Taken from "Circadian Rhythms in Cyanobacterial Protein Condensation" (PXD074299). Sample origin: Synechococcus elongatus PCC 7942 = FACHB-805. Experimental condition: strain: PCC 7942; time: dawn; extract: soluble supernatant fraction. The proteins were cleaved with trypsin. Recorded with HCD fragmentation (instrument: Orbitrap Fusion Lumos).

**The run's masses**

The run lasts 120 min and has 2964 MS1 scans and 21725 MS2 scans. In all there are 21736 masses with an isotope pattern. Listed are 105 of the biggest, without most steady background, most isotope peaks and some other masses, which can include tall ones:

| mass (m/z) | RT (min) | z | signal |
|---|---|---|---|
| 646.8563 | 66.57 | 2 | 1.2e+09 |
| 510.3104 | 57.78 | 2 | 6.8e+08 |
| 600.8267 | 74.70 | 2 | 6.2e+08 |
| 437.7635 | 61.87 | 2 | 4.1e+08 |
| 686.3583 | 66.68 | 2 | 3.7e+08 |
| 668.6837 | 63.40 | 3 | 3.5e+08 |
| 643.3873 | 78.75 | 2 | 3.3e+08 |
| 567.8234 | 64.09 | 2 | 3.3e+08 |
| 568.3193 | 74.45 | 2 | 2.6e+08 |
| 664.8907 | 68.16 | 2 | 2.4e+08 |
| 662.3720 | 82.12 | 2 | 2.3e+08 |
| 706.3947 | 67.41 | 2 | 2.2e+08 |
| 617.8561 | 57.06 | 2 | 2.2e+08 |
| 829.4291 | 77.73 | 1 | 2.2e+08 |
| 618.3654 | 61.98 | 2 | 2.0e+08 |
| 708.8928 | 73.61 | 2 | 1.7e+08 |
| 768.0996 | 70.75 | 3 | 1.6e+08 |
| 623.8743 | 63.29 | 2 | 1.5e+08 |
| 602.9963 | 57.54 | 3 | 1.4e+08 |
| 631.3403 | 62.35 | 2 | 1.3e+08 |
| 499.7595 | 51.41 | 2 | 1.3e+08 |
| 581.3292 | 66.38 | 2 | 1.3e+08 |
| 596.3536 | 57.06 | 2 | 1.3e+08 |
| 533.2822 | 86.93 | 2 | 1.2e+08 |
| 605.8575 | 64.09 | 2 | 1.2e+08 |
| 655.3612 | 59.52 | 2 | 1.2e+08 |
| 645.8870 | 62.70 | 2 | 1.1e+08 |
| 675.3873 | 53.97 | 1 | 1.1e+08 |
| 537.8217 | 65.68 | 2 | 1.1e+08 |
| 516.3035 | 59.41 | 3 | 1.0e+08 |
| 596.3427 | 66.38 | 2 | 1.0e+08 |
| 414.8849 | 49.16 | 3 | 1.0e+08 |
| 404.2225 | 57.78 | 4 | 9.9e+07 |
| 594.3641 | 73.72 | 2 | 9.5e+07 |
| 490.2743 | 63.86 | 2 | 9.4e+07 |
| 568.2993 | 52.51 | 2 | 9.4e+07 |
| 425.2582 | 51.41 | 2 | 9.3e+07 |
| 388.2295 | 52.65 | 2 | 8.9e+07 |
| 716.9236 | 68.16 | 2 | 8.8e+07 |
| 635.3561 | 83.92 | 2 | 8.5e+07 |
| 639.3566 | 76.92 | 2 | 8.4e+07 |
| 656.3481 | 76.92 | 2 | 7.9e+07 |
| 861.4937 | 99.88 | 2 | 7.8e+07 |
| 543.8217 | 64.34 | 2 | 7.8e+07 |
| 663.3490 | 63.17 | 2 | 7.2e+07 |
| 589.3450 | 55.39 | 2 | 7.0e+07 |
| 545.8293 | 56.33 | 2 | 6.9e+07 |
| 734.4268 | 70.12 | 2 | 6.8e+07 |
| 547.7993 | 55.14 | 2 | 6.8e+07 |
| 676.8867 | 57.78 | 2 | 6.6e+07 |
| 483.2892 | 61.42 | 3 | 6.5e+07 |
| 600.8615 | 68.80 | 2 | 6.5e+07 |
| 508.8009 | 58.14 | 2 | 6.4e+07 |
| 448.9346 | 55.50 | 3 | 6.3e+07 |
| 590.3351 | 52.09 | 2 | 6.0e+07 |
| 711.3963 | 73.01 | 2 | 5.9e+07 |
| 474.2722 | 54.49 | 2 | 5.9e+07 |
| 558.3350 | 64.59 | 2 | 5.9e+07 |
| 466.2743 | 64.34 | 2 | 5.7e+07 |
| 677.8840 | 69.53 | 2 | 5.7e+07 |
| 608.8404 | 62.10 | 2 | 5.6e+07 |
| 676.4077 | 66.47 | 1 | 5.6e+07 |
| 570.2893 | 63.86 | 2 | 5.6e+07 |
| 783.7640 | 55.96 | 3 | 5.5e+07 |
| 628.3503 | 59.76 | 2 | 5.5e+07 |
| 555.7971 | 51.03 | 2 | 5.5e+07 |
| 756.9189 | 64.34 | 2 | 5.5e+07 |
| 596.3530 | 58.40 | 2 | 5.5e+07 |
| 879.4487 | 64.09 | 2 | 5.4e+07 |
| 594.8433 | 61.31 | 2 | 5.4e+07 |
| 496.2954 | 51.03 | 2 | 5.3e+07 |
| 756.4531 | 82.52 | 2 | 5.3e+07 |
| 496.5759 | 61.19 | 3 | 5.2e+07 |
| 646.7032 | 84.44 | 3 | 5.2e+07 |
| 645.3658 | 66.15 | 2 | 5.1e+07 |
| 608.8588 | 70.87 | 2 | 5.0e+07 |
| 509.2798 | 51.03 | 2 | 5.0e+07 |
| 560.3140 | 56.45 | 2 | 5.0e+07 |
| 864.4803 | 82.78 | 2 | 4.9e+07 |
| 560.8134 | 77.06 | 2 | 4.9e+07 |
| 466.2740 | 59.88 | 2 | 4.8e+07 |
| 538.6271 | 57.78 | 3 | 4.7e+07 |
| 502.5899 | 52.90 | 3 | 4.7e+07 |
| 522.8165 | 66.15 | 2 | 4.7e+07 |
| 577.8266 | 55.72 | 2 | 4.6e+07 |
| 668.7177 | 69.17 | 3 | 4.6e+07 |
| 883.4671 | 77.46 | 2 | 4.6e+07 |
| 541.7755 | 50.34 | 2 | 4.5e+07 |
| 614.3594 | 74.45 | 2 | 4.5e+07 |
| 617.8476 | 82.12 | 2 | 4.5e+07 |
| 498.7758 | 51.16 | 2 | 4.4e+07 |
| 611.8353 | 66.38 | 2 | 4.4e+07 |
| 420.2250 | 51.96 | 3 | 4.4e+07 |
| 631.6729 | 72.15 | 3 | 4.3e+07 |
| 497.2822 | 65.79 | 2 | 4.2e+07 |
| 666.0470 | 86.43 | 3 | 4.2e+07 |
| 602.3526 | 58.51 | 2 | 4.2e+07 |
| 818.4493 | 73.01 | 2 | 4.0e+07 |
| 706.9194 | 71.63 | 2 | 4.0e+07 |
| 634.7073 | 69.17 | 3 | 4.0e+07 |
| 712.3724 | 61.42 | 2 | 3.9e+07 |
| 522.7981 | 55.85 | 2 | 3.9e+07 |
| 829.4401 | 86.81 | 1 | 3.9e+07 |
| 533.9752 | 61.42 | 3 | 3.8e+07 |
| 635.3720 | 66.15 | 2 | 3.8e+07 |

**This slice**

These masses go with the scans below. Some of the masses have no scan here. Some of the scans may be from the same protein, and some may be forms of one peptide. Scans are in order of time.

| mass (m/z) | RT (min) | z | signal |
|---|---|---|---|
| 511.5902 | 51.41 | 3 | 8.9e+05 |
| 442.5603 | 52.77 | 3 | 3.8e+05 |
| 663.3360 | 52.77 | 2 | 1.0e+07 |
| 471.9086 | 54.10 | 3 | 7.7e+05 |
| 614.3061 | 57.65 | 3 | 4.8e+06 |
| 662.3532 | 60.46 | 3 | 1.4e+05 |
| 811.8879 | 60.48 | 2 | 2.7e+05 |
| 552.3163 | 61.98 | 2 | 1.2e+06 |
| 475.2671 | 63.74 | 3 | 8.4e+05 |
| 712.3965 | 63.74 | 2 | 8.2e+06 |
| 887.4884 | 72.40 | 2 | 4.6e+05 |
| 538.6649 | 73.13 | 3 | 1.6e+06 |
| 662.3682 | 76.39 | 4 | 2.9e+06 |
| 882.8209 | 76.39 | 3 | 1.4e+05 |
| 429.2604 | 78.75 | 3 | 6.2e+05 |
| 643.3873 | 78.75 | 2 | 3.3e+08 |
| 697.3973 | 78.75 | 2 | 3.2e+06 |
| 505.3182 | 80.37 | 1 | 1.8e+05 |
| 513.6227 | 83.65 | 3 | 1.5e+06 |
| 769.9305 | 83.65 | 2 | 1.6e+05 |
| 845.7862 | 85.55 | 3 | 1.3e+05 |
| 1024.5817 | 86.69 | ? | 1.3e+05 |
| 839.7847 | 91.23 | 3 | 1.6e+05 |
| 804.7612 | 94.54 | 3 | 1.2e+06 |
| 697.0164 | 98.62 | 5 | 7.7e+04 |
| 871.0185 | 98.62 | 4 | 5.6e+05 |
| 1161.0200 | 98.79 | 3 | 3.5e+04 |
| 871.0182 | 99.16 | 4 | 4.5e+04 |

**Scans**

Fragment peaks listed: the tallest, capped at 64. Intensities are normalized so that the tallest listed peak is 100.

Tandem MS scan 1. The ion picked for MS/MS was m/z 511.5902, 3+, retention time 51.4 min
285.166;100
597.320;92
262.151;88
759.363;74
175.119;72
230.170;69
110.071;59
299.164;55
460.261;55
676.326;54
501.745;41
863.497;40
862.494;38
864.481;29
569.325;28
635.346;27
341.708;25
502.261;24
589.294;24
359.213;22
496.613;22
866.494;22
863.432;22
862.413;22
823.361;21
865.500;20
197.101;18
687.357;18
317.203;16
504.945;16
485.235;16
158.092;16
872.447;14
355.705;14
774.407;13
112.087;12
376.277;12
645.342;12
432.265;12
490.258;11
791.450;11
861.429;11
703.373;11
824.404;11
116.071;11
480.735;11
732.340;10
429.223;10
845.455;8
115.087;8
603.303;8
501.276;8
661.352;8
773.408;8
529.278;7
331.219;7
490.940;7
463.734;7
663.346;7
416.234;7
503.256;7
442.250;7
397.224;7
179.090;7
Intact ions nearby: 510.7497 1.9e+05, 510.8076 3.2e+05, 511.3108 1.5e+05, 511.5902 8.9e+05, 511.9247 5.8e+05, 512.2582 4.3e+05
Matches:
1. (tmt)-ETHIM(ox)SSPTER	confident
Assigned peaks: 175.119 [y1] | 502.261 [y4] | 589.294 [y5] | 676.326 [y6] | 823.361 [y7] | 359.213 [b1] | 460.261 [b2] | 597.320 [b3] | 299.164 [b3++] | 355.705 [b4++] | 429.223 [b5++] | 158.092 [y1-NH3] | 485.235 [y4-NH3] | 759.363 [y7-CH4SO] | 872.447 [y8-CH4SO] | 442.250 [b2-H2O] | 463.734 [b6-H2O++] | 331.219 [a1] | 432.265 [a2] | 569.325 [a3] | 490.258 [precursor-CH4SO+++] | 110.071 [immonium H] | 112.087 [immonium R-NH3] | 230.170 [intact tag] | 503.256 [y4 isotope]

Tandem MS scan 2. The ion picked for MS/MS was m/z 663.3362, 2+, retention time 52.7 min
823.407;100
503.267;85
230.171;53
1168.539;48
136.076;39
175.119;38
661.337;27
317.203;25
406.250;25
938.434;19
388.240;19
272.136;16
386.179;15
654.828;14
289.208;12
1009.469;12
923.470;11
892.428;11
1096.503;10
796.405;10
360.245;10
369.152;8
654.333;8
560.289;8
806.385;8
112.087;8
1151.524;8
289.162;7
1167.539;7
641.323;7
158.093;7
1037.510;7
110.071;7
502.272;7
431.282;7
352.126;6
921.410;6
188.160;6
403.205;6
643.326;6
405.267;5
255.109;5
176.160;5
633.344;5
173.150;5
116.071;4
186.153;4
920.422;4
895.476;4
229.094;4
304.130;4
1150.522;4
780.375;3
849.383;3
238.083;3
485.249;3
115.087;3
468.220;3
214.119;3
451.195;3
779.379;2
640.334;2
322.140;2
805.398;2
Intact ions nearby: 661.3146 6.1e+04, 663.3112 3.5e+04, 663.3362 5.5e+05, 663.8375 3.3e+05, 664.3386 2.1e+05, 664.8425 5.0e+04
Matches:
1. (tmt)-SAN(deam)GTYVNNR	confident
Assigned peaks: 175.119 [y1] | 289.162 [y2] | 403.205 [y3] | 502.272 [y4] | 823.407 [y7] | 938.434 [y8] | 1009.469 [y9] | 317.203 [b1] | 388.240 [b2] | 503.267 [b3] | 560.289 [b4] | 661.337 [b5] | 923.470 [b7] | 1037.510 [b8] | 158.093 [y1-NH3] | 272.136 [y2-NH3] | 386.179 [y3-NH3] | 805.398 [y7-H2O] | 920.422 [y8-H2O] | 921.410 [y8-NH3] | 643.326 [b5-H2O] | 806.385 [b6-H2O] | 289.208 [a1] | 360.245 [a2] | 633.344 [a5] | 895.476 [a7] | 654.333 [precursor-H2O++] | 654.828 [precursor-NH3++] | 214.119 [internal-VN] | 229.094 [internal-NN] | 304.130 [internal-GTY-H2O] | 322.140 [internal-GTY] | 112.087 [immonium R-NH3] | 136.076 [immonium Y] | 230.171 [intact tag]

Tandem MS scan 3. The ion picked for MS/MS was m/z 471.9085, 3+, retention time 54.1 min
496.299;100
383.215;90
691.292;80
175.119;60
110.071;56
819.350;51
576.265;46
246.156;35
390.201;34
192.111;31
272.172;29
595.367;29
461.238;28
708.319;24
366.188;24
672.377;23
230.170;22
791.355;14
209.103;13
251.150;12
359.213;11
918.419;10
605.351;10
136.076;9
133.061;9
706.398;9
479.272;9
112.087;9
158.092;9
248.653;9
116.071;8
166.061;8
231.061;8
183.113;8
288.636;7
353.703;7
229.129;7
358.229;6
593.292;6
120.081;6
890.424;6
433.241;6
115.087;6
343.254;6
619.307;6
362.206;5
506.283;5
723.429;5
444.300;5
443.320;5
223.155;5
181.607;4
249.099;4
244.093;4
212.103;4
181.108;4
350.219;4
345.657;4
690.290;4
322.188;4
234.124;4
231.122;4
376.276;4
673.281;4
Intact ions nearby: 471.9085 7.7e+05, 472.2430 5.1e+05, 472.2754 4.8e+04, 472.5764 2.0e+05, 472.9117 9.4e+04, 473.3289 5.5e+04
Matches:
1. (tmt)-C(cam)ADDQVIHAR	confident
Assigned peaks: 175.119 [y1] | 246.156 [y2] | 383.215 [y3] | 192.111 [y3++] | 496.299 [y4] | 248.653 [y4++] | 595.367 [y5] | 723.429 [y6] | 390.201 [b1] | 461.238 [b2] | 576.265 [b3] | 691.292 [b4] | 819.350 [b5] | 918.419 [b6] | 158.092 [y1-NH3] | 229.129 [y2-NH3] | 366.188 [y3-NH3] | 479.272 [y4-NH3] | 706.398 [y6-NH3] | 353.703 [y6-NH3++] | 673.281 [b4-H2O] | 433.241 [a2] | 791.355 [a5] | 890.424 [a6] | 181.108 [internal-HA-CO] | 209.103 [internal-HA] | 223.155 [internal-IH-CO] | 231.061 [internal-DD] | 244.093 [internal-DQ] | 251.150 [internal-IH] | 322.188 [internal-IHA] | 350.219 [internal-VIH] | 110.071 [immonium H] | 112.087 [immonium R-NH3] | 230.170 [intact tag]

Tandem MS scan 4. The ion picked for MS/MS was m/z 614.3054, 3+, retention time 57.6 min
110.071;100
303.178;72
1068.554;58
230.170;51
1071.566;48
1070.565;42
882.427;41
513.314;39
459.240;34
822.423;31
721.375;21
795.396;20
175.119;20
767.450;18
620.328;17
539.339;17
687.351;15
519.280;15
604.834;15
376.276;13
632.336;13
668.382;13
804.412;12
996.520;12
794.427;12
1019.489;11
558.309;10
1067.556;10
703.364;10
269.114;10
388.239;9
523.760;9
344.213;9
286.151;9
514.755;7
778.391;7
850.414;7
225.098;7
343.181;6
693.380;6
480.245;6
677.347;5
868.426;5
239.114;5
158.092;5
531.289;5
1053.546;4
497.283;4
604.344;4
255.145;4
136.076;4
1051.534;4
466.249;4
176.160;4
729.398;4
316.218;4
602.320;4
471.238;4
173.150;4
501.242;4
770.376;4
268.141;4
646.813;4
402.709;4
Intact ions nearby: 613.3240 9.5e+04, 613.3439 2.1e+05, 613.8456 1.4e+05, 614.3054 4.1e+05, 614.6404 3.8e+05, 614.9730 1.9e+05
Matches:
1. (tmt)-GTMTTTHSYTLDQR	confident
Assigned peaks: 175.119 [y1] | 303.178 [y2] | 531.289 [y4] | 632.336 [y5] | 795.396 [y6] | 882.427 [y7] | 1019.489 [y8] | 388.239 [b2] | 519.280 [b3] | 620.328 [b4] | 721.375 [b5] | 822.423 [b6] | 480.245 [b7++] | 523.760 [b8++] | 158.092 [y1-NH3] | 286.151 [y2-NH3] | 501.242 [y8-H2O++] | 602.320 [b4-H2O] | 703.364 [b5-H2O] | 804.412 [b6-H2O] | 471.238 [b7-H2O++] | 514.755 [b8-H2O++] | 646.813 [b10-H2O++] | 693.380 [a5] | 794.427 [a6] | 225.098 [internal-HS] | 239.114 [internal-TH] | 110.071 [immonium H] | 136.076 [immonium Y] | 230.170 [intact tag]

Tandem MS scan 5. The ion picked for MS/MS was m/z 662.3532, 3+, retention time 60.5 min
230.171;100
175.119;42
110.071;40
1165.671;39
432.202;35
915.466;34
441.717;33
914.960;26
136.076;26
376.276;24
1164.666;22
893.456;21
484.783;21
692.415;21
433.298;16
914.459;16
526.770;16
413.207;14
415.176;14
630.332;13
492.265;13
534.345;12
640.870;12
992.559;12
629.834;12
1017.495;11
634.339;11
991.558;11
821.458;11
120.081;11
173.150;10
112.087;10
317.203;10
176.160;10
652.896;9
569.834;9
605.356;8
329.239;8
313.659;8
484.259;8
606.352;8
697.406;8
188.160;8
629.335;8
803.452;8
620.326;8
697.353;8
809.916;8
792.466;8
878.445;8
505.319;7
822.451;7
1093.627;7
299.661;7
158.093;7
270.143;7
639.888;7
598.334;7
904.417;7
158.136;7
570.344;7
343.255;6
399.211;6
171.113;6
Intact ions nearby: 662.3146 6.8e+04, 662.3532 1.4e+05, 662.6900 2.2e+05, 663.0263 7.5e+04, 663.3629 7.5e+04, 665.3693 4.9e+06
Matches:
1. (tmt)-HK(tmt)EDLGAALC(cam)PC(cam)R	confident
Assigned peaks: 175.119 [y1] | 432.202 [y3] | 904.417 [y8] | 1017.495 [y9] | 809.916 [y12++] | 484.783 [b4++] | 569.834 [b6++] | 605.356 [b7++] | 640.870 [b8++] | 697.406 [b9++] | 158.093 [y1-NH3] | 415.176 [y3-NH3] | 110.071 [immonium H] | 112.087 [immonium R-NH3] | 230.171 [intact tag] | 570.344 [b6++ isotope]
Probably mixed in: (tmt)-GDHSAQGLGLEGTTGK(tmt), charge 3, m/z 662.69; its peaks: 376.276 [y1] | 433.298 [y2] | 534.345 [y3] | 692.415 [y5] | 697.353 [b5] | 821.458 [y6] | 991.558 [y8]

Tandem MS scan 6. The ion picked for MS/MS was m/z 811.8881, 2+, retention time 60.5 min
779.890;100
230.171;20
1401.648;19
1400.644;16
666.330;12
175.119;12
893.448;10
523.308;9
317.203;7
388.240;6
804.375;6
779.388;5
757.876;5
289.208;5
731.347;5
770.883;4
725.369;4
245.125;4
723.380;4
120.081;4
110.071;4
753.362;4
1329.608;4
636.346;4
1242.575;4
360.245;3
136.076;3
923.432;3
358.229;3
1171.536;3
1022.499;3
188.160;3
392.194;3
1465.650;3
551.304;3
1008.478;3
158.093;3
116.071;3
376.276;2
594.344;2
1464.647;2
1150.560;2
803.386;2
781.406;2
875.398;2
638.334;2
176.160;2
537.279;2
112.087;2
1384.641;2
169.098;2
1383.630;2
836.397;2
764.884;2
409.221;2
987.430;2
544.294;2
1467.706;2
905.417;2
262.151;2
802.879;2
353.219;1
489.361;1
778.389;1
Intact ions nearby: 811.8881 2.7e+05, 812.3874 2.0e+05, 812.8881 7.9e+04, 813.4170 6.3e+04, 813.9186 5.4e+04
Matches:
1. (tmt)-SAYDSM(ox)SVQFSR	confident
Assigned peaks: 175.119 [y1] | 262.151 [y2] | 409.221 [y3] | 537.279 [y4] | 636.346 [y5] | 723.380 [y6] | 317.203 [b1] | 388.240 [b2] | 551.304 [b3] | 666.330 [b4] | 753.362 [b5] | 987.430 [b7] | 158.093 [y1-NH3] | 245.125 [y2-NH3] | 392.194 [y3-NH3] | 893.448 [y8-CH4SO] | 1008.478 [y9-CH4SO] | 1171.536 [y10-CH4SO] | 1242.575 [y11-CH4SO] | 836.397 [b6-CH4SO] | 923.432 [b7-CH4SO] | 1022.499 [b8-CH4SO] | 1150.560 [b9-CH4SO] | 289.208 [a1] | 360.245 [a2] | 523.308 [a3] | 638.334 [a4] | 725.369 [a5] | 779.890 [precursor-CH4SO++] | 802.879 [precursor-H2O++] | 112.087 [immonium R-NH3] | 120.081 [immonium F] | 136.076 [immonium Y] | 230.171 [intact tag] | 803.386 [precursor-H2O++ isotope]

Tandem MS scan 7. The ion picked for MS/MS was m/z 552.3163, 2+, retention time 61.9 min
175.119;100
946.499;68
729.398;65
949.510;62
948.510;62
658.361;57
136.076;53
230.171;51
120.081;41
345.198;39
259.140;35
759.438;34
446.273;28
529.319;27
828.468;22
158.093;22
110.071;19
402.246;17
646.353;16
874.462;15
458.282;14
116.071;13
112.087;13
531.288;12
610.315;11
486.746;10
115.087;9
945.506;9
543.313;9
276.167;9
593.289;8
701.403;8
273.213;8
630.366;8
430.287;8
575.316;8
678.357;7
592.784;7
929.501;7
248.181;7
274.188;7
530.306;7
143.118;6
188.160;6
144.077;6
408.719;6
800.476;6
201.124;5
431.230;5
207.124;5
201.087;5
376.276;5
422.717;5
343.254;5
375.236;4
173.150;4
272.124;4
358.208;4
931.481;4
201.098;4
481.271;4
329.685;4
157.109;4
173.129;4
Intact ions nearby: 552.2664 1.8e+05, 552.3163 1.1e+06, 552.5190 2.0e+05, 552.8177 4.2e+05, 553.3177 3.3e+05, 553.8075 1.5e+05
Matches:
1. (tmt)-DLAEAVTR	confident
Assigned peaks: 175.119 [y1] | 276.167 [y2] | 375.236 [y3] | 446.273 [y4] | 575.316 [y5] | 646.353 [y6] | 759.438 [y7] | 345.198 [b1] | 458.282 [b2] | 529.319 [b3] | 658.361 [b4] | 729.398 [b5] | 828.468 [b6] | 157.109 [y1-H2O] | 158.093 [y1-NH3] | 259.140 [y2-NH3] | 358.208 [y3-NH3] | 430.287 [a2] | 630.366 [a4] | 701.403 [a5] | 800.476 [a6] | 543.313 [precursor-H2O++] | 173.129 [internal-VT-CO] | 201.087 [internal-AE] | 201.124 [internal-VT] | 272.124 [internal-AEA] | 112.087 [immonium R-NH3] | 230.171 [intact tag]
Probably mixed in: (tmt)-NHEPHQETYYFEGGIR, charge 4, m/z 552.27; its peaks: 402.246 [y4] | 481.271 [b2] | 531.288 [y5] | 610.315 [b3] | 678.357 [y6]

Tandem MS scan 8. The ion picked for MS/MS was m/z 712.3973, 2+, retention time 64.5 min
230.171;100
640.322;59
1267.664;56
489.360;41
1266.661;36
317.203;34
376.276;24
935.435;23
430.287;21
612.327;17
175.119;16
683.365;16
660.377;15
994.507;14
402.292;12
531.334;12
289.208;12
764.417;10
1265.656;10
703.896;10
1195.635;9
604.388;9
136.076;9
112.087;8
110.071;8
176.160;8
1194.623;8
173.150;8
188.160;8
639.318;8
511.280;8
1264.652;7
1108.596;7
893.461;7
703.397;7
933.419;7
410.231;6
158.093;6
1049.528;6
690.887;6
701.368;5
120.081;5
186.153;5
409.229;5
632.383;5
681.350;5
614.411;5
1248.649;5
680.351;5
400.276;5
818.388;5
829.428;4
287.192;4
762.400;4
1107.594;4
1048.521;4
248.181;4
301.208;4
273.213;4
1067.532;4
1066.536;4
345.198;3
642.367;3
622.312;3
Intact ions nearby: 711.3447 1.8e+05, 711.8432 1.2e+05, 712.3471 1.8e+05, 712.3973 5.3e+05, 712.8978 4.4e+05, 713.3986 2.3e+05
Matches:
1. (tmt)-SITEC(cam)DLK(tmt)	confident
Assigned peaks: 376.276 [y1] | 489.360 [y2] | 604.388 [y3] | 764.417 [y4] | 893.461 [y5] | 994.507 [y6] | 1107.594 [y7] | 317.203 [b1] | 430.287 [b2] | 531.334 [b3] | 660.377 [b4] | 935.435 [b6] | 1048.521 [b7] | 642.367 [b4-H2O] | 289.208 [a1] | 402.292 [a2] | 632.383 [a4] | 703.397 [precursor-H2O++] | 230.171 [intact tag] | 703.896 [precursor-H2O++ isotope]

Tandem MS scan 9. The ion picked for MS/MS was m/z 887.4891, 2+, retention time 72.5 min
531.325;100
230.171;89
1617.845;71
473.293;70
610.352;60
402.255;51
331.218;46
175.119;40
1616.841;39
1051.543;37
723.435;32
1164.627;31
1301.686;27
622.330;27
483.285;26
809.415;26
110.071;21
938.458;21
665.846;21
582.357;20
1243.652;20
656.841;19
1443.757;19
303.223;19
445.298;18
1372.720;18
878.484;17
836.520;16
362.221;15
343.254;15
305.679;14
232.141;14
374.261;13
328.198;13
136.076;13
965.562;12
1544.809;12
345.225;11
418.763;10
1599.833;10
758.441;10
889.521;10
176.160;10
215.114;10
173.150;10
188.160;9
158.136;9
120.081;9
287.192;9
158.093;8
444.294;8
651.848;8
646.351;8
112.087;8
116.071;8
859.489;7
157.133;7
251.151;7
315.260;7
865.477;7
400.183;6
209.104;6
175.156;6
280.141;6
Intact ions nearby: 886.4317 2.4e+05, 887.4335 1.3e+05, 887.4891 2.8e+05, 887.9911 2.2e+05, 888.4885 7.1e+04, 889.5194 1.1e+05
Matches:
1. (tmt)-TAAHLLEYDSVLGR	confident
Assigned peaks: 175.119 [y1] | 232.141 [y2] | 345.225 [y3] | 444.294 [y4] | 531.325 [y5] | 646.351 [y6] | 809.415 [y7] | 938.458 [y8] | 1051.543 [y9] | 1164.627 [y10] | 1301.686 [y11] | 1372.720 [y12] | 1443.757 [y13] | 331.218 [b1] | 402.255 [b2] | 473.293 [b3] | 610.352 [b4] | 723.435 [b5] | 836.520 [b6] | 965.562 [b7] | 483.285 [b7++] | 1243.652 [b9] | 622.330 [b9++] | 665.846 [b10++] | 158.093 [y1-NH3] | 215.114 [y2-NH3] | 328.198 [y3-NH3] | 656.841 [b10-H2O++] | 303.223 [a1] | 374.261 [a2] | 445.298 [a3] | 582.357 [a4] | 878.484 [precursor-H2O++] | 209.104 [internal-AH] | 251.151 [internal-HL] | 280.141 [internal-AAH] | 110.071 [immonium H] | 112.087 [immonium R-NH3] | 136.076 [immonium Y] | 230.171 [intact tag]

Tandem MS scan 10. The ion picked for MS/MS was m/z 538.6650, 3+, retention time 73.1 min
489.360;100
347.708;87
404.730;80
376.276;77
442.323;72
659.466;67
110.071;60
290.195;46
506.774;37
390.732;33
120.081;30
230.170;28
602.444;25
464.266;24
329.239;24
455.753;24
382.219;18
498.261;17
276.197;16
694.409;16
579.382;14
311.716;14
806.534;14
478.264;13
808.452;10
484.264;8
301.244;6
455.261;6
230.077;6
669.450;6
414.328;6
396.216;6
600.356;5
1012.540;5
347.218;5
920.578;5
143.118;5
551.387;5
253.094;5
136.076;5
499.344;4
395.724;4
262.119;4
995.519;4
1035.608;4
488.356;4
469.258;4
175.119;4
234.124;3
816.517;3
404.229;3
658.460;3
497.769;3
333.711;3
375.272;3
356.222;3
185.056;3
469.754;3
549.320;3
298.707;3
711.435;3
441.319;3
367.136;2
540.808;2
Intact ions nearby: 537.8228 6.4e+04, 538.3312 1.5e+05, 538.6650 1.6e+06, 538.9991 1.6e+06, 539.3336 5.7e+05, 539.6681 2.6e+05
Matches:
1. (tmt)-VLHDNFGIIK(tmt)	confident
Assigned peaks: 376.276 [y1] | 489.360 [y2] | 602.444 [y3] | 659.466 [y4] | 806.534 [y5] | 920.578 [y6] | 1035.608 [y7] | 329.239 [b1] | 442.323 [b2] | 579.382 [b3] | 290.195 [b3++] | 694.409 [b4] | 347.708 [b4++] | 808.452 [b5] | 404.730 [b5++] | 478.264 [b6++] | 1012.540 [b7] | 506.774 [b7++] | 395.724 [b5-H2O++] | 396.216 [b5-NH3++] | 469.258 [b6-H2O++] | 469.754 [b6-NH3++] | 995.519 [b7-NH3] | 497.769 [b7-H2O++] | 498.261 [b7-NH3++] | 301.244 [a1] | 414.328 [a2] | 551.387 [a3] | 230.077 [internal-DN] | 234.124 [internal-NF-CO] | 253.094 [internal-HD] | 262.119 [internal-NF] | 367.136 [internal-HDN] | 110.071 [immonium H] | 120.081 [immonium F] | 230.170 [intact tag]

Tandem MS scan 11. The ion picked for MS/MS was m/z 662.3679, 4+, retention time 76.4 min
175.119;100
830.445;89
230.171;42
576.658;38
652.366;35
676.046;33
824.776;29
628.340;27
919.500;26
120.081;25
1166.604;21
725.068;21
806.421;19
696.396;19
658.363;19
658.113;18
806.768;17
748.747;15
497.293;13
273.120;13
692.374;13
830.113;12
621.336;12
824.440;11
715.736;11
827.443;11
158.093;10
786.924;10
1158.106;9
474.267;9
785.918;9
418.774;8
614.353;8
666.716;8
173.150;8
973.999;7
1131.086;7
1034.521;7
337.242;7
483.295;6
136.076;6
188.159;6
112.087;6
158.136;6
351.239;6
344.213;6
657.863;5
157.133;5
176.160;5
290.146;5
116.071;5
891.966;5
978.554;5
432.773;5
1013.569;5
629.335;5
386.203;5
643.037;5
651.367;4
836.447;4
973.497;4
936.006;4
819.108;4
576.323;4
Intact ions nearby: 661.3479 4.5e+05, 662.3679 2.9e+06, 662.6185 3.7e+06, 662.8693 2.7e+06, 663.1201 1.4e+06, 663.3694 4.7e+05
Matches:
1. (tmt)-NK(tmt)YEFDK(tmt)DLNAFALDR	confident
Assigned peaks: 175.119 [y1] | 290.146 [y2] | 474.267 [y4] | 621.336 [y5] | 692.374 [y6] | 806.421 [y7] | 919.500 [y8] | 1034.521 [y9] | 696.396 [y10++] | 827.443 [y12++] | 891.966 [y13++] | 973.497 [y14++] | 344.213 [b1] | 351.239 [b2++] | 432.773 [b3++] | 497.293 [b4++] | 628.340 [b6++] | 576.658 [b8+++] | 614.353 [b9+++] | 652.366 [b10+++] | 1013.569 [b11++] | 676.046 [b11+++] | 725.068 [b12+++] | 748.747 [b13+++] | 158.093 [y1-NH3] | 273.120 [y2-NH3] | 386.203 [y3-NH3] | 657.863 [precursor-H2O++++] | 658.113 [precursor-NH3++++] | 112.087 [immonium R-NH3] | 120.081 [immonium F] | 136.076 [immonium Y] | 230.171 [intact tag] | 658.363 [precursor-NH3++++ isotope] | 973.999 [y14++ isotope]

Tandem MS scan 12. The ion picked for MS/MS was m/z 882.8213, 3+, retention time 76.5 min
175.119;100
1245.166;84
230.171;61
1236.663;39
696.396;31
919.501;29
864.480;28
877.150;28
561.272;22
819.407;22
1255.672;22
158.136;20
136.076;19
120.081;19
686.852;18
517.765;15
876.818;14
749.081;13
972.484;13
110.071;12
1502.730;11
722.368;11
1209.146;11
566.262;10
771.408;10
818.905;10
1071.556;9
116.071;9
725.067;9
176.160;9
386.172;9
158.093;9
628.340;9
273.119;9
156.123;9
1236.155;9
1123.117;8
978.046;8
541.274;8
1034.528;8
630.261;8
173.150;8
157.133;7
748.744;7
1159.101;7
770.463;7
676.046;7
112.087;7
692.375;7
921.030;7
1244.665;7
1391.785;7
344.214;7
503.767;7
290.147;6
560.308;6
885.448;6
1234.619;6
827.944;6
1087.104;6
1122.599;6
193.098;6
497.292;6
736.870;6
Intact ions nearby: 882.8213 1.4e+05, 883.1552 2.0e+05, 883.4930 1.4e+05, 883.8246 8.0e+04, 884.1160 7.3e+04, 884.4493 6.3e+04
The same neutral mass as scan 11, in a different charge state and at about the same time. Recurring here: that scan's b4++, b6++, y1, y2, y6, y8, y9 and y10++.
Matches:
1. (tmt)-NK(tmt)YEFDK(tmt)DLNAFALDR	confident
Assigned peaks: 175.119 [y1] | 290.147 [y2] | 692.375 [y6] | 919.501 [y8] | 1034.528 [y9] | 517.765 [y9++] | 1391.785 [y10] | 696.396 [y10++] | 344.214 [b1] | 497.292 [b4++] | 1255.672 [b6] | 628.340 [b6++] | 864.480 [b8++] | 921.030 [b9++] | 978.046 [b10++] | 1087.104 [b12++] | 1236.663 [b15++] | 158.093 [y1-NH3] | 273.119 [y2-NH3] | 876.818 [precursor-H2O+++] | 877.150 [precursor-NH3+++] | 112.087 [immonium R-NH3] | 120.081 [immonium F] | 136.076 [immonium Y] | 230.171 [intact tag]

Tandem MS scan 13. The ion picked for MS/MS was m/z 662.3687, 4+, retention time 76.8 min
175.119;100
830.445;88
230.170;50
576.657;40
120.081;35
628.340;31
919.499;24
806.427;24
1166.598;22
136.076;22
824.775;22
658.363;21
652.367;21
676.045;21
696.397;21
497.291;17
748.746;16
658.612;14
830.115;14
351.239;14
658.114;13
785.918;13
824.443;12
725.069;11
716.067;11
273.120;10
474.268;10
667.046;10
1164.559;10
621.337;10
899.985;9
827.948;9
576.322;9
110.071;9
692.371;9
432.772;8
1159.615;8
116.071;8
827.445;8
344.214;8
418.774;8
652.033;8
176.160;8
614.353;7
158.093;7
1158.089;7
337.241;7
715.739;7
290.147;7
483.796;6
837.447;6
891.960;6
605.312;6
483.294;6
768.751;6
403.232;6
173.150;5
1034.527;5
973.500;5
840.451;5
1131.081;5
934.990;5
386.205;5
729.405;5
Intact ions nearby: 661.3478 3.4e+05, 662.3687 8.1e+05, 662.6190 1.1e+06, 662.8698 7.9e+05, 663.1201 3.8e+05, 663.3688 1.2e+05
Same precursor as scan 11 and at about the same time. Shared peaks include scan 11's y5, y6, y8, y9, y10++, y12++, y13++ and y14++.
Matches:
1. (tmt)-NK(tmt)YEFDK(tmt)DLNAFALDR	confident
Assigned peaks: 175.119 [y1] | 290.147 [y2] | 403.232 [y3] | 474.268 [y4] | 621.337 [y5] | 692.371 [y6] | 919.499 [y8] | 1034.527 [y9] | 696.397 [y10++] | 827.445 [y12++] | 891.960 [y13++] | 973.500 [y14++] | 344.214 [b1] | 351.239 [b2++] | 432.772 [b3++] | 497.291 [b4++] | 628.340 [b6++] | 576.657 [b8+++] | 614.353 [b9+++] | 652.367 [b10+++] | 676.045 [b11+++] | 725.069 [b12+++] | 748.746 [b13+++] | 158.093 [y1-NH3] | 273.120 [y2-NH3] | 386.205 [y3-NH3] | 658.114 [precursor-NH3++++] | 120.081 [immonium F] | 136.076 [immonium Y] | 230.170 [intact tag] | 658.363 [precursor-NH3++++ isotope] | 658.612 [precursor-NH3++++ 2nd isotope] | 827.948 [y12++ isotope]

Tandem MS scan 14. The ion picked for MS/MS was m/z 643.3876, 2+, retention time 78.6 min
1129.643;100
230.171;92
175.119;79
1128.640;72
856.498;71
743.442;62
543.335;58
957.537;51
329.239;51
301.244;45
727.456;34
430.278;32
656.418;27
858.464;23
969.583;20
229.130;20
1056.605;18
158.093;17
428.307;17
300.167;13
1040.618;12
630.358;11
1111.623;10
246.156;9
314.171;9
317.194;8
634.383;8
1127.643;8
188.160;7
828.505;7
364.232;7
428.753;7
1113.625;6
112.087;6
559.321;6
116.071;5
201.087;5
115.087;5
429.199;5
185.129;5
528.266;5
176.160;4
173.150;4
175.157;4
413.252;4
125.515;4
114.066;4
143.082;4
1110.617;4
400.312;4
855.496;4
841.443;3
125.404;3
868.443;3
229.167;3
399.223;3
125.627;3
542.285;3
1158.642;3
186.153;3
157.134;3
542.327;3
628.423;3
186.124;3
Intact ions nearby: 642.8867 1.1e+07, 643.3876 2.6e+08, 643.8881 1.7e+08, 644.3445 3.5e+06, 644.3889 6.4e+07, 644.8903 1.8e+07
Matches:
1. (tmt)-VVDLAELAAR	confident
Assigned peaks: 175.119 [y1] | 246.156 [y2] | 317.194 [y3] | 430.278 [y4] | 559.321 [y5] | 630.358 [y6] | 743.442 [y7] | 858.464 [y8] | 957.537 [y9] | 329.239 [b1] | 428.307 [b2] | 543.335 [b3] | 656.418 [b4] | 727.456 [b5] | 856.498 [b6] | 969.583 [b7] | 1040.618 [b8] | 158.093 [y1-NH3] | 229.130 [y2-NH3] | 300.167 [y3-NH3] | 413.252 [y4-NH3] | 841.443 [y8-NH3] | 301.244 [a1] | 400.312 [a2] | 628.423 [a4] | 828.505 [a6] | 634.383 [precursor-H2O++] | 115.087 [internal-AA-CO] | 143.082 [internal-AA] | 157.134 [internal-LA-CO] | 185.129 [internal-LA] | 201.087 [internal-AE] | 314.171 [internal-LAE] | 399.223 [internal-VDLA] | 429.199 [internal-DLAE] | 112.087 [immonium R-NH3] | 230.171 [intact tag]

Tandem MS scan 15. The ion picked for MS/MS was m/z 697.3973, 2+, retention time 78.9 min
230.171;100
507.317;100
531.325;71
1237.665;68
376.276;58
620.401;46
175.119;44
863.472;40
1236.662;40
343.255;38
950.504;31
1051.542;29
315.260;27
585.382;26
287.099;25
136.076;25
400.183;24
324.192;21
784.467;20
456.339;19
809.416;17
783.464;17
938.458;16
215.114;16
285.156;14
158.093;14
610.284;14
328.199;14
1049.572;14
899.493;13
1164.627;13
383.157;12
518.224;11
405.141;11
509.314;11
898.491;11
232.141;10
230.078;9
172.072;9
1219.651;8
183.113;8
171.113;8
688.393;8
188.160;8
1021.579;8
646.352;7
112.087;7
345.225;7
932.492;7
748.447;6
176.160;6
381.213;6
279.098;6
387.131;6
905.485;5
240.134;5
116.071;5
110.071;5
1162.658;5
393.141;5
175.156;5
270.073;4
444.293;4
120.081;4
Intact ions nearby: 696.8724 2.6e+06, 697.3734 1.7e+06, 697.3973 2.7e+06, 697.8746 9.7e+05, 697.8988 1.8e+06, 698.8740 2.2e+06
Against scan 9, the neutral mass is about 380.18 Da lighter. Shared peaks include scan 9's y2, y3, y4, y5, y6, y7, y8 and y9. Moved by the same mass: that scan's b5 to 343.255 (b1 here), b6 to 456.339 (b2 here), b7 to 585.382 (b3 here), b9 to 863.472 (b5 here).
Matches:
1. (tmt)-LLEYDSVLGR	confident
Assigned peaks: 175.119 [y1] | 232.141 [y2] | 345.225 [y3] | 444.293 [y4] | 531.325 [y5] | 646.352 [y6] | 809.416 [y7] | 938.458 [y8] | 1051.542 [y9] | 343.255 [b1] | 456.339 [b2] | 585.382 [b3] | 748.447 [b4] | 863.472 [b5] | 950.504 [b6] | 1049.572 [b7] | 1162.658 [b8] | 158.093 [y1-NH3] | 215.114 [y2-NH3] | 328.199 [y3-NH3] | 932.492 [b6-H2O] | 315.260 [a1] | 1021.579 [a7] | 688.393 [precursor-H2O++] | 171.113 [internal-LG] | 279.098 [internal-YD] | 112.087 [immonium R-NH3] | 136.076 [immonium Y] | 230.171 [intact tag]

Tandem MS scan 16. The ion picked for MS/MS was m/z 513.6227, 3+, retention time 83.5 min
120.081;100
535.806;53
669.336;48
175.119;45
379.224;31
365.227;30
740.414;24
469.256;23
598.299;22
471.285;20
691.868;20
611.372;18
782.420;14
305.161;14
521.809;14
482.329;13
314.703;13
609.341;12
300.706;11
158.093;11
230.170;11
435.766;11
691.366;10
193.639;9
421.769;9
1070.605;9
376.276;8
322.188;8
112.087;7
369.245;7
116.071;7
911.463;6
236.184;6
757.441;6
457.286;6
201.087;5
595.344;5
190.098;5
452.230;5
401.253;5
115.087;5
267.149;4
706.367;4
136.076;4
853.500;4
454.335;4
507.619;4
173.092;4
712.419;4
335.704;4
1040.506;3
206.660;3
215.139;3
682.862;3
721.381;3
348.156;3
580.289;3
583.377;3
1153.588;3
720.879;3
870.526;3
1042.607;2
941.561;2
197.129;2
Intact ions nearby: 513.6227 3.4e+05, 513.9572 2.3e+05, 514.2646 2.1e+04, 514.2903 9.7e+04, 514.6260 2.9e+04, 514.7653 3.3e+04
Matches:
1. (tmt)-RLEEIAEFFR	confident
Assigned peaks: 175.119 [y1] | 322.188 [y2] | 469.256 [y3] | 598.299 [y4] | 669.336 [y5] | 782.420 [y6] | 911.463 [y7] | 1040.506 [y8] | 1153.588 [y9] | 193.639 [b1++] | 314.703 [b3++] | 757.441 [b4] | 379.224 [b4++] | 870.526 [b5] | 435.766 [b5++] | 941.561 [b6] | 471.285 [b6++] | 1070.605 [b7] | 535.806 [b7++] | 609.341 [b8++] | 158.093 [y1-NH3] | 305.161 [y2-NH3] | 452.230 [y3-NH3] | 580.289 [y4-H2O] | 482.329 [b2-NH3] | 611.372 [b3-NH3] | 740.414 [b4-NH3] | 853.500 [b5-NH3] | 1042.607 [a7] | 507.619 [precursor-H2O+++] | 173.092 [internal-AE-CO] | 201.087 [internal-AE] | 348.156 [internal-AEF] | 112.087 [immonium R-NH3] | 120.081 [immonium F] | 230.170 [intact tag]

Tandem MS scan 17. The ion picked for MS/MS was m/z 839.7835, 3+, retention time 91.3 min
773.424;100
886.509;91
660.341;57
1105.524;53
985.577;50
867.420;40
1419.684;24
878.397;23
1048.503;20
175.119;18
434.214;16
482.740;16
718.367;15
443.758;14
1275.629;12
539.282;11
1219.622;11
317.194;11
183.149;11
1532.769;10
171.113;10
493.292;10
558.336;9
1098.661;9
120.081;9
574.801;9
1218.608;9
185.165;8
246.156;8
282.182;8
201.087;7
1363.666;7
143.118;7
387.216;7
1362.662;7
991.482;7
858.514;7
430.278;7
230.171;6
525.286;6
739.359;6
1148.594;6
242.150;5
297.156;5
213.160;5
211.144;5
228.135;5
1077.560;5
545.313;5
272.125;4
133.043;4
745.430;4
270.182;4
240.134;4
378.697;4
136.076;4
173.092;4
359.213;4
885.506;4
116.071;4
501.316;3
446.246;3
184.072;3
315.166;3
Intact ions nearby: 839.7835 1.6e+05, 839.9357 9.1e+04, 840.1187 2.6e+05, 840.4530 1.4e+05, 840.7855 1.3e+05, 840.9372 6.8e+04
Matches:
1. (tmt)-ESVDLIVIGSGLGGLC(cam)C(cam)GALAAR	confident
Assigned peaks: 175.119 [y1] | 246.156 [y2] | 317.194 [y3] | 430.278 [y4] | 501.316 [y5] | 558.336 [y6] | 718.367 [y7] | 878.397 [y8] | 991.482 [y9] | 1048.503 [y10] | 1105.524 [y11] | 1218.608 [y12] | 1275.629 [y13] | 1362.662 [y14] | 1419.684 [y15] | 1532.769 [y16] | 359.213 [b1] | 446.246 [b2] | 545.313 [b3] | 660.341 [b4] | 773.424 [b5] | 886.509 [b6] | 985.577 [b7] | 1098.661 [b8] | 745.430 [a5] | 858.514 [a6] | 143.118 [internal-IG-CO] | 171.113 [internal-IG] | 185.165 [internal-IV-CO] | 213.160 [internal-IV] | 228.135 [internal-GLG] | 242.150 [internal-GAL] | 270.182 [internal-VIG] | 315.166 [internal-IGSG] | 133.043 [immonium C(cam)] | 230.171 [intact tag] | 1219.622 [y12 isotope] | 1363.666 [y14 isotope]

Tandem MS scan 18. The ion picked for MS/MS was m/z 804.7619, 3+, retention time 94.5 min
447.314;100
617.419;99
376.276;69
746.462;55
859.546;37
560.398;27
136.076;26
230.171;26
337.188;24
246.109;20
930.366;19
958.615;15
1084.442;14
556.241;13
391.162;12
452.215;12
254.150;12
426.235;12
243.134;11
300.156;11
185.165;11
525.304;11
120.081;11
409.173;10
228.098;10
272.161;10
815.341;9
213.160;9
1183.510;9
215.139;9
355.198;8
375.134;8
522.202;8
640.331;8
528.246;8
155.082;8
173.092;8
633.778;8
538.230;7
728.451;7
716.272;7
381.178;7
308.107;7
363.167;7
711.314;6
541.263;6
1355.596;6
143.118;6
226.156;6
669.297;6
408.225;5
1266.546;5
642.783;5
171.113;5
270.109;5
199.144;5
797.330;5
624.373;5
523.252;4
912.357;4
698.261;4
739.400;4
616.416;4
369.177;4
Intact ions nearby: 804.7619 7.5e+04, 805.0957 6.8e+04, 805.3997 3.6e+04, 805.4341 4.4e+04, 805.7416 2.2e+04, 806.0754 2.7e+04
Matches:
1. SGTYFC(cam)VDPGVTAVVLEGLAK(tmt)	confident
Assigned peaks: 376.276 [y1] | 447.314 [y2] | 560.398 [y3] | 617.419 [y4] | 746.462 [y5] | 859.546 [y6] | 958.615 [y7] | 246.109 [b3] | 409.173 [b4] | 556.241 [b5] | 716.272 [b6] | 815.341 [b7] | 930.366 [b8] | 1084.442 [b10] | 1183.510 [b11] | 1355.596 [b13] | 728.451 [y5-H2O] | 228.098 [b3-H2O] | 391.162 [b4-H2O] | 538.230 [b5-H2O] | 698.261 [b6-H2O] | 797.330 [b7-H2O] | 912.357 [b8-H2O] | 1266.546 [b12-H2O] | 381.178 [a4] | 528.246 [a5] | 143.118 [internal-AV-CO] | 155.082 [internal-PG] | 171.113 [internal-AV] | 173.092 [internal-TA] | 185.165 [internal-VL-CO] | 199.144 [internal-VV] | 213.160 [internal-VL] | 215.139 [internal-LE-CO] | 243.134 [internal-LE] | 254.150 [internal-PGV] | 270.109 [internal-DPG] | 272.161 [internal-VTA] | 300.156 [internal-LEG] | 308.107 [internal-FC(cam)] | 355.198 [internal-PGVT] | 369.177 [internal-VDPG] | 375.134 [internal-C(cam)VD] | 426.235 [internal-PGVTA] | 522.202 [internal-FC(cam)VD] | 525.304 [internal-PGVTAV] | 120.081 [immonium F] | 136.076 [immonium Y] | 230.171 [intact tag]

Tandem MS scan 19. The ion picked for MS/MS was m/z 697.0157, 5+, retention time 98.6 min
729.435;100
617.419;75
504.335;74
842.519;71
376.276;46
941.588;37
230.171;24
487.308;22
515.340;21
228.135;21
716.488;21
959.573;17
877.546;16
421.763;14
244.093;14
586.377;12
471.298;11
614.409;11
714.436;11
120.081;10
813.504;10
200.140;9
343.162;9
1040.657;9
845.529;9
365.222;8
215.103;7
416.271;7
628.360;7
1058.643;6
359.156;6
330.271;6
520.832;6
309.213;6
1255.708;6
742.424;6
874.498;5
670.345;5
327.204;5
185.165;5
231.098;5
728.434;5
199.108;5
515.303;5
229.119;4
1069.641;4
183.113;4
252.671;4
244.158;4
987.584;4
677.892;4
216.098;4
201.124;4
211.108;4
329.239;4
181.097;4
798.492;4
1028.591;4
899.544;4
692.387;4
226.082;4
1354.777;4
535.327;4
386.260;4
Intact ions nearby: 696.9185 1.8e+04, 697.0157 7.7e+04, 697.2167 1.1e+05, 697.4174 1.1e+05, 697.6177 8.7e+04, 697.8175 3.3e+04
Matches:
1. (tmt)-VSVVDLVVQVEK(tmt)PTITEQVNEVLQK(tmt)	confident
Assigned peaks: 376.276 [y1] | 504.335 [y2] | 252.671 [y2++] | 617.419 [y3] | 309.213 [y3++] | 716.488 [y4] | 845.529 [y5] | 959.573 [y6] | 1058.643 [y7] | 329.239 [b1] | 416.271 [b2] | 515.340 [b3] | 614.409 [b4] | 729.435 [b5] | 842.519 [b6] | 941.588 [b7] | 1040.657 [b8] | 877.546 [b12++] | 487.308 [y2-NH3] | 244.158 [y2-NH3++] | 181.097 [internal-PT-H2O] | 199.108 [internal-PT] | 200.140 [internal-VQ-CO] | 201.124 [internal-DL-CO] | 215.103 [internal-VD] | 216.098 [internal-NE-CO] | 226.082 [internal-NE-H2O] | 228.135 [internal-VQ] | 229.119 [internal-DL] | 231.098 [internal-TE] | 244.093 [internal-NE] | 327.204 [internal-VVQ] | 343.162 [internal-VNE] | 359.156 [internal-TEQ] | 586.377 [internal-VEK(tmt)] | 670.345 [internal-PTITEQ] | 714.436 [internal-QVEK(tmt)] | 230.171 [intact tag]

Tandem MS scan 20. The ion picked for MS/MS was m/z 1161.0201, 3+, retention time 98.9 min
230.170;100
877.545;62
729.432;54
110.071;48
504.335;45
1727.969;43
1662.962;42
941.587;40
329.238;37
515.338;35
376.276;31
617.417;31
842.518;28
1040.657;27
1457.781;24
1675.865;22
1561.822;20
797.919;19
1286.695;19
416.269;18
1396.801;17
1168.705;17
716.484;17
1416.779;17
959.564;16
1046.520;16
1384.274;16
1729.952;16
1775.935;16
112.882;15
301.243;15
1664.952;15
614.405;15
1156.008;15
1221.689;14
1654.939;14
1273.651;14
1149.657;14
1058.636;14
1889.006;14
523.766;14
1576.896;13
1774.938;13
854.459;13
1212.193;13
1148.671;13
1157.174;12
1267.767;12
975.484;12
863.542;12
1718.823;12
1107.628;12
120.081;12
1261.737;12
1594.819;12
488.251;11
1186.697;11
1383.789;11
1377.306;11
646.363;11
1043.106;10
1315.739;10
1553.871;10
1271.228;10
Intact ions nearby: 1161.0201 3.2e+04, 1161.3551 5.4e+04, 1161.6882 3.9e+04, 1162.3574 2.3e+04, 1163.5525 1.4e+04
The same neutral mass as scan 19, at another charge and at about the same time. The peaks in common include that scan's b8, b12++, y1, y2, y3, y4, y6 and y7.
Matches:
1. (tmt)-VSVVDLVVQVEK(tmt)PTITEQVNEVLQK(tmt)	confident
Assigned peaks: 376.276 [y1] | 504.335 [y2] | 617.417 [y3] | 716.484 [y4] | 959.564 [y6] | 1058.636 [y7] | 1186.697 [y8] | 1315.739 [y9] | 1416.779 [y10] | 1727.969 [y13] | 1043.106 [y14++] | 1107.628 [y15++] | 1157.174 [y16++] | 1576.896 [y24++] | 329.238 [b1] | 416.269 [b2] | 515.338 [b3] | 614.405 [b4] | 729.432 [b5] | 842.518 [b6] | 941.587 [b7] | 1040.657 [b8] | 1168.705 [b9] | 1267.767 [b10] | 1396.801 [b11] | 877.545 [b12++] | 1212.193 [b18++] | 1261.737 [b19++] | 1148.671 [y16-NH3++] | 301.243 [a1] | 230.170 [intact tag]

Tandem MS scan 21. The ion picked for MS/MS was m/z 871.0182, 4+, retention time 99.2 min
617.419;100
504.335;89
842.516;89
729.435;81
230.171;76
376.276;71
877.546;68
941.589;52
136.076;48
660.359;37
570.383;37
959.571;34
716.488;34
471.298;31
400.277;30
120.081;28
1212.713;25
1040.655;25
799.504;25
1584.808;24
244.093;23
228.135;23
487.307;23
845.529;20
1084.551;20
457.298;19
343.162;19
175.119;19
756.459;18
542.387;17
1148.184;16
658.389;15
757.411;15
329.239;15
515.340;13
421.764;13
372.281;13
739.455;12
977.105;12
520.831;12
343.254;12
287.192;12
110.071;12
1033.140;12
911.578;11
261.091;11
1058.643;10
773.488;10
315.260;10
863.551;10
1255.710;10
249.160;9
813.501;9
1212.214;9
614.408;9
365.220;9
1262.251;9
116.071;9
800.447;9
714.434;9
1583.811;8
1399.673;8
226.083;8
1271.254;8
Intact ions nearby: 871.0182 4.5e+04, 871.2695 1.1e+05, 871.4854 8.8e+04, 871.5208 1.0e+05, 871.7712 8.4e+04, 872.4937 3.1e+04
The same neutral mass as scan 19, in a different charge state. Shared peaks include that scan's b12++, y1, y2, y3, y4, y5, y6 and y7.
Matches:
1. (tmt)-VSVVDLVVQVEK(tmt)PTITEQVNEVLQK(tmt)	confident
Assigned peaks: 376.276 [y1] | 504.335 [y2] | 617.419 [y3] | 716.488 [y4] | 845.529 [y5] | 959.571 [y6] | 1058.643 [y7] | 329.239 [b1] | 515.340 [b3] | 614.408 [b4] | 729.435 [b5] | 842.516 [b6] | 941.589 [b7] | 1040.655 [b8] | 877.546 [b12++] | 1033.140 [b15++] | 1148.184 [b17++] | 1212.214 [b18++] | 487.307 [y2-NH3] | 226.083 [internal-NE-H2O] | 228.135 [internal-VQ] | 244.093 [internal-NE] | 343.162 [internal-VNE] | 714.434 [internal-QVEK(tmt)] | 230.171 [intact tag] | 1212.713 [b18++ isotope]

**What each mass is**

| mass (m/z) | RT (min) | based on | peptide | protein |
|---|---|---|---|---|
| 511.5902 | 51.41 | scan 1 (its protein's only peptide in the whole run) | (tmt)-ETHIM(ox)SSPTER | Exodeoxyribonuclease III (Q31JY2) (rests on one peptide) |
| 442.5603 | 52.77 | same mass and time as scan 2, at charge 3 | (tmt)-SAN(deam)GTYVNNR | FHA domain containing protein (Q31QS2) |
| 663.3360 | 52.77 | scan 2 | (tmt)-SAN(deam)GTYVNNR | FHA domain containing protein (Q31QS2) |
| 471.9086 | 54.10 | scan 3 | (tmt)-C(cam)ADDQVIHAR | Carotene isomerase (Q31MG6) |
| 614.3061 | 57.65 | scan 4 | (tmt)-GTMTTTHSYTLDQR | gap2 |
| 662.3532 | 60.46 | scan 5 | (tmt)-HK(tmt)EDLGAALC(cam)PC(cam)R | Ferredoxin-thioredoxin reductase, catalytic chain (Q31MF5) |
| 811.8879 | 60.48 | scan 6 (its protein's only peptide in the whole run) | (tmt)-SAYDSM(ox)SVQFSR | Elongator protein 3/MiaB/NifB (Q31MR8) (rests on one peptide) |
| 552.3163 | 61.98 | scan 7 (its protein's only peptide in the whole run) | (tmt)-DLAEAVTR | Agmatine deiminase (Q31KI7) (rests on one peptide) |
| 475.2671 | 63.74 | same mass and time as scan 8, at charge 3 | (tmt)-SITEC(cam)DLK(tmt) | FHA domain containing protein (Q31QS2) |
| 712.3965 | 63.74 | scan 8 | (tmt)-SITEC(cam)DLK(tmt) | FHA domain containing protein (Q31QS2) |
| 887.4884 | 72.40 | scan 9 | (tmt)-TAAHLLEYDSVLGR | gap2 |
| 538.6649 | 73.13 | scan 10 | (tmt)-VLHDNFGIIK(tmt) | gap2 |
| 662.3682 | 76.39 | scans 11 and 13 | (tmt)-NK(tmt)YEFDK(tmt)DLNAFALDR | ppa |
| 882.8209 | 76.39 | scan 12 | (tmt)-NK(tmt)YEFDK(tmt)DLNAFALDR | ppa |
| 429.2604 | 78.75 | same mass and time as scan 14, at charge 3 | (tmt)-VVDLAELAAR | gap2 |
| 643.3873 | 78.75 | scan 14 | (tmt)-VVDLAELAAR | gap2 |
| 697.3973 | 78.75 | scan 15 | (tmt)-LLEYDSVLGR | gap2 |
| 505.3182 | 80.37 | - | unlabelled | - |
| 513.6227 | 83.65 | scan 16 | (tmt)-RLEEIAEFFR | ppa |
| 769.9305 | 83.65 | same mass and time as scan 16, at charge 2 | (tmt)-RLEEIAEFFR | ppa |
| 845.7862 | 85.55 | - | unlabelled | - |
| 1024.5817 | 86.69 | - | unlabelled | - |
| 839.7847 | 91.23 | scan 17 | (tmt)-ESVDLIVIGSGLGGLC(cam)C(cam)GALAAR | Carotene isomerase (Q31MG6) |
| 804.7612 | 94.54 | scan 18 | SGTYFC(cam)VDPGVTAVVLEGLAK(tmt) | Ferredoxin-thioredoxin reductase, catalytic chain (Q31MF5) |
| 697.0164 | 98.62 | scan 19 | (tmt)-VSVVDLVVQVEK(tmt)PTITEQVNEVLQK(tmt) | gap2 |
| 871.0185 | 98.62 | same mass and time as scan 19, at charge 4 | (tmt)-VSVVDLVVQVEK(tmt)PTITEQVNEVLQK(tmt) | gap2 |
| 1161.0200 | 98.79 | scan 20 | (tmt)-VSVVDLVVQVEK(tmt)PTITEQVNEVLQK(tmt) | gap2 |
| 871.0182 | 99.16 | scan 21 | (tmt)-VSVVDLVVQVEK(tmt)PTITEQVNEVLQK(tmt) | gap2 |

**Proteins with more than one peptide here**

- Scans 2 and 8: 2 peptides of FHA domain containing protein (Synpcc7942_0565, Q31QS2). These scans cover residues 158-175 of its 220 residues.
- Scans 3 and 17: 2 peptides of Carotene isomerase (Synpcc7942_1723, Q31MG6). These scans cover residues 6-28 and 278-287 of its 516 residues.
- Scans 4, 9, 10, 14, 15, 19, 20 and 21: 6 peptides of Glyceraldehyde-3-phosphate dehydrogenase (gap2, Q9R6W2). These scans cover residues 42-55, 166-189, 242-266 and 326-335 of its 339 residues.
- Scans 5 and 18: 2 peptides of Ferredoxin-thioredoxin reductase, catalytic chain (Synpcc7942_1734, Q31MF5). These scans cover residues 29-62 of its 120 residues.
- Scans 11, 12, 13 and 16: 2 peptides of Inorganic pyrophosphatase (ppa, Q31NF6). These scans cover residues 27-42 and 127-136 of its 170 residues.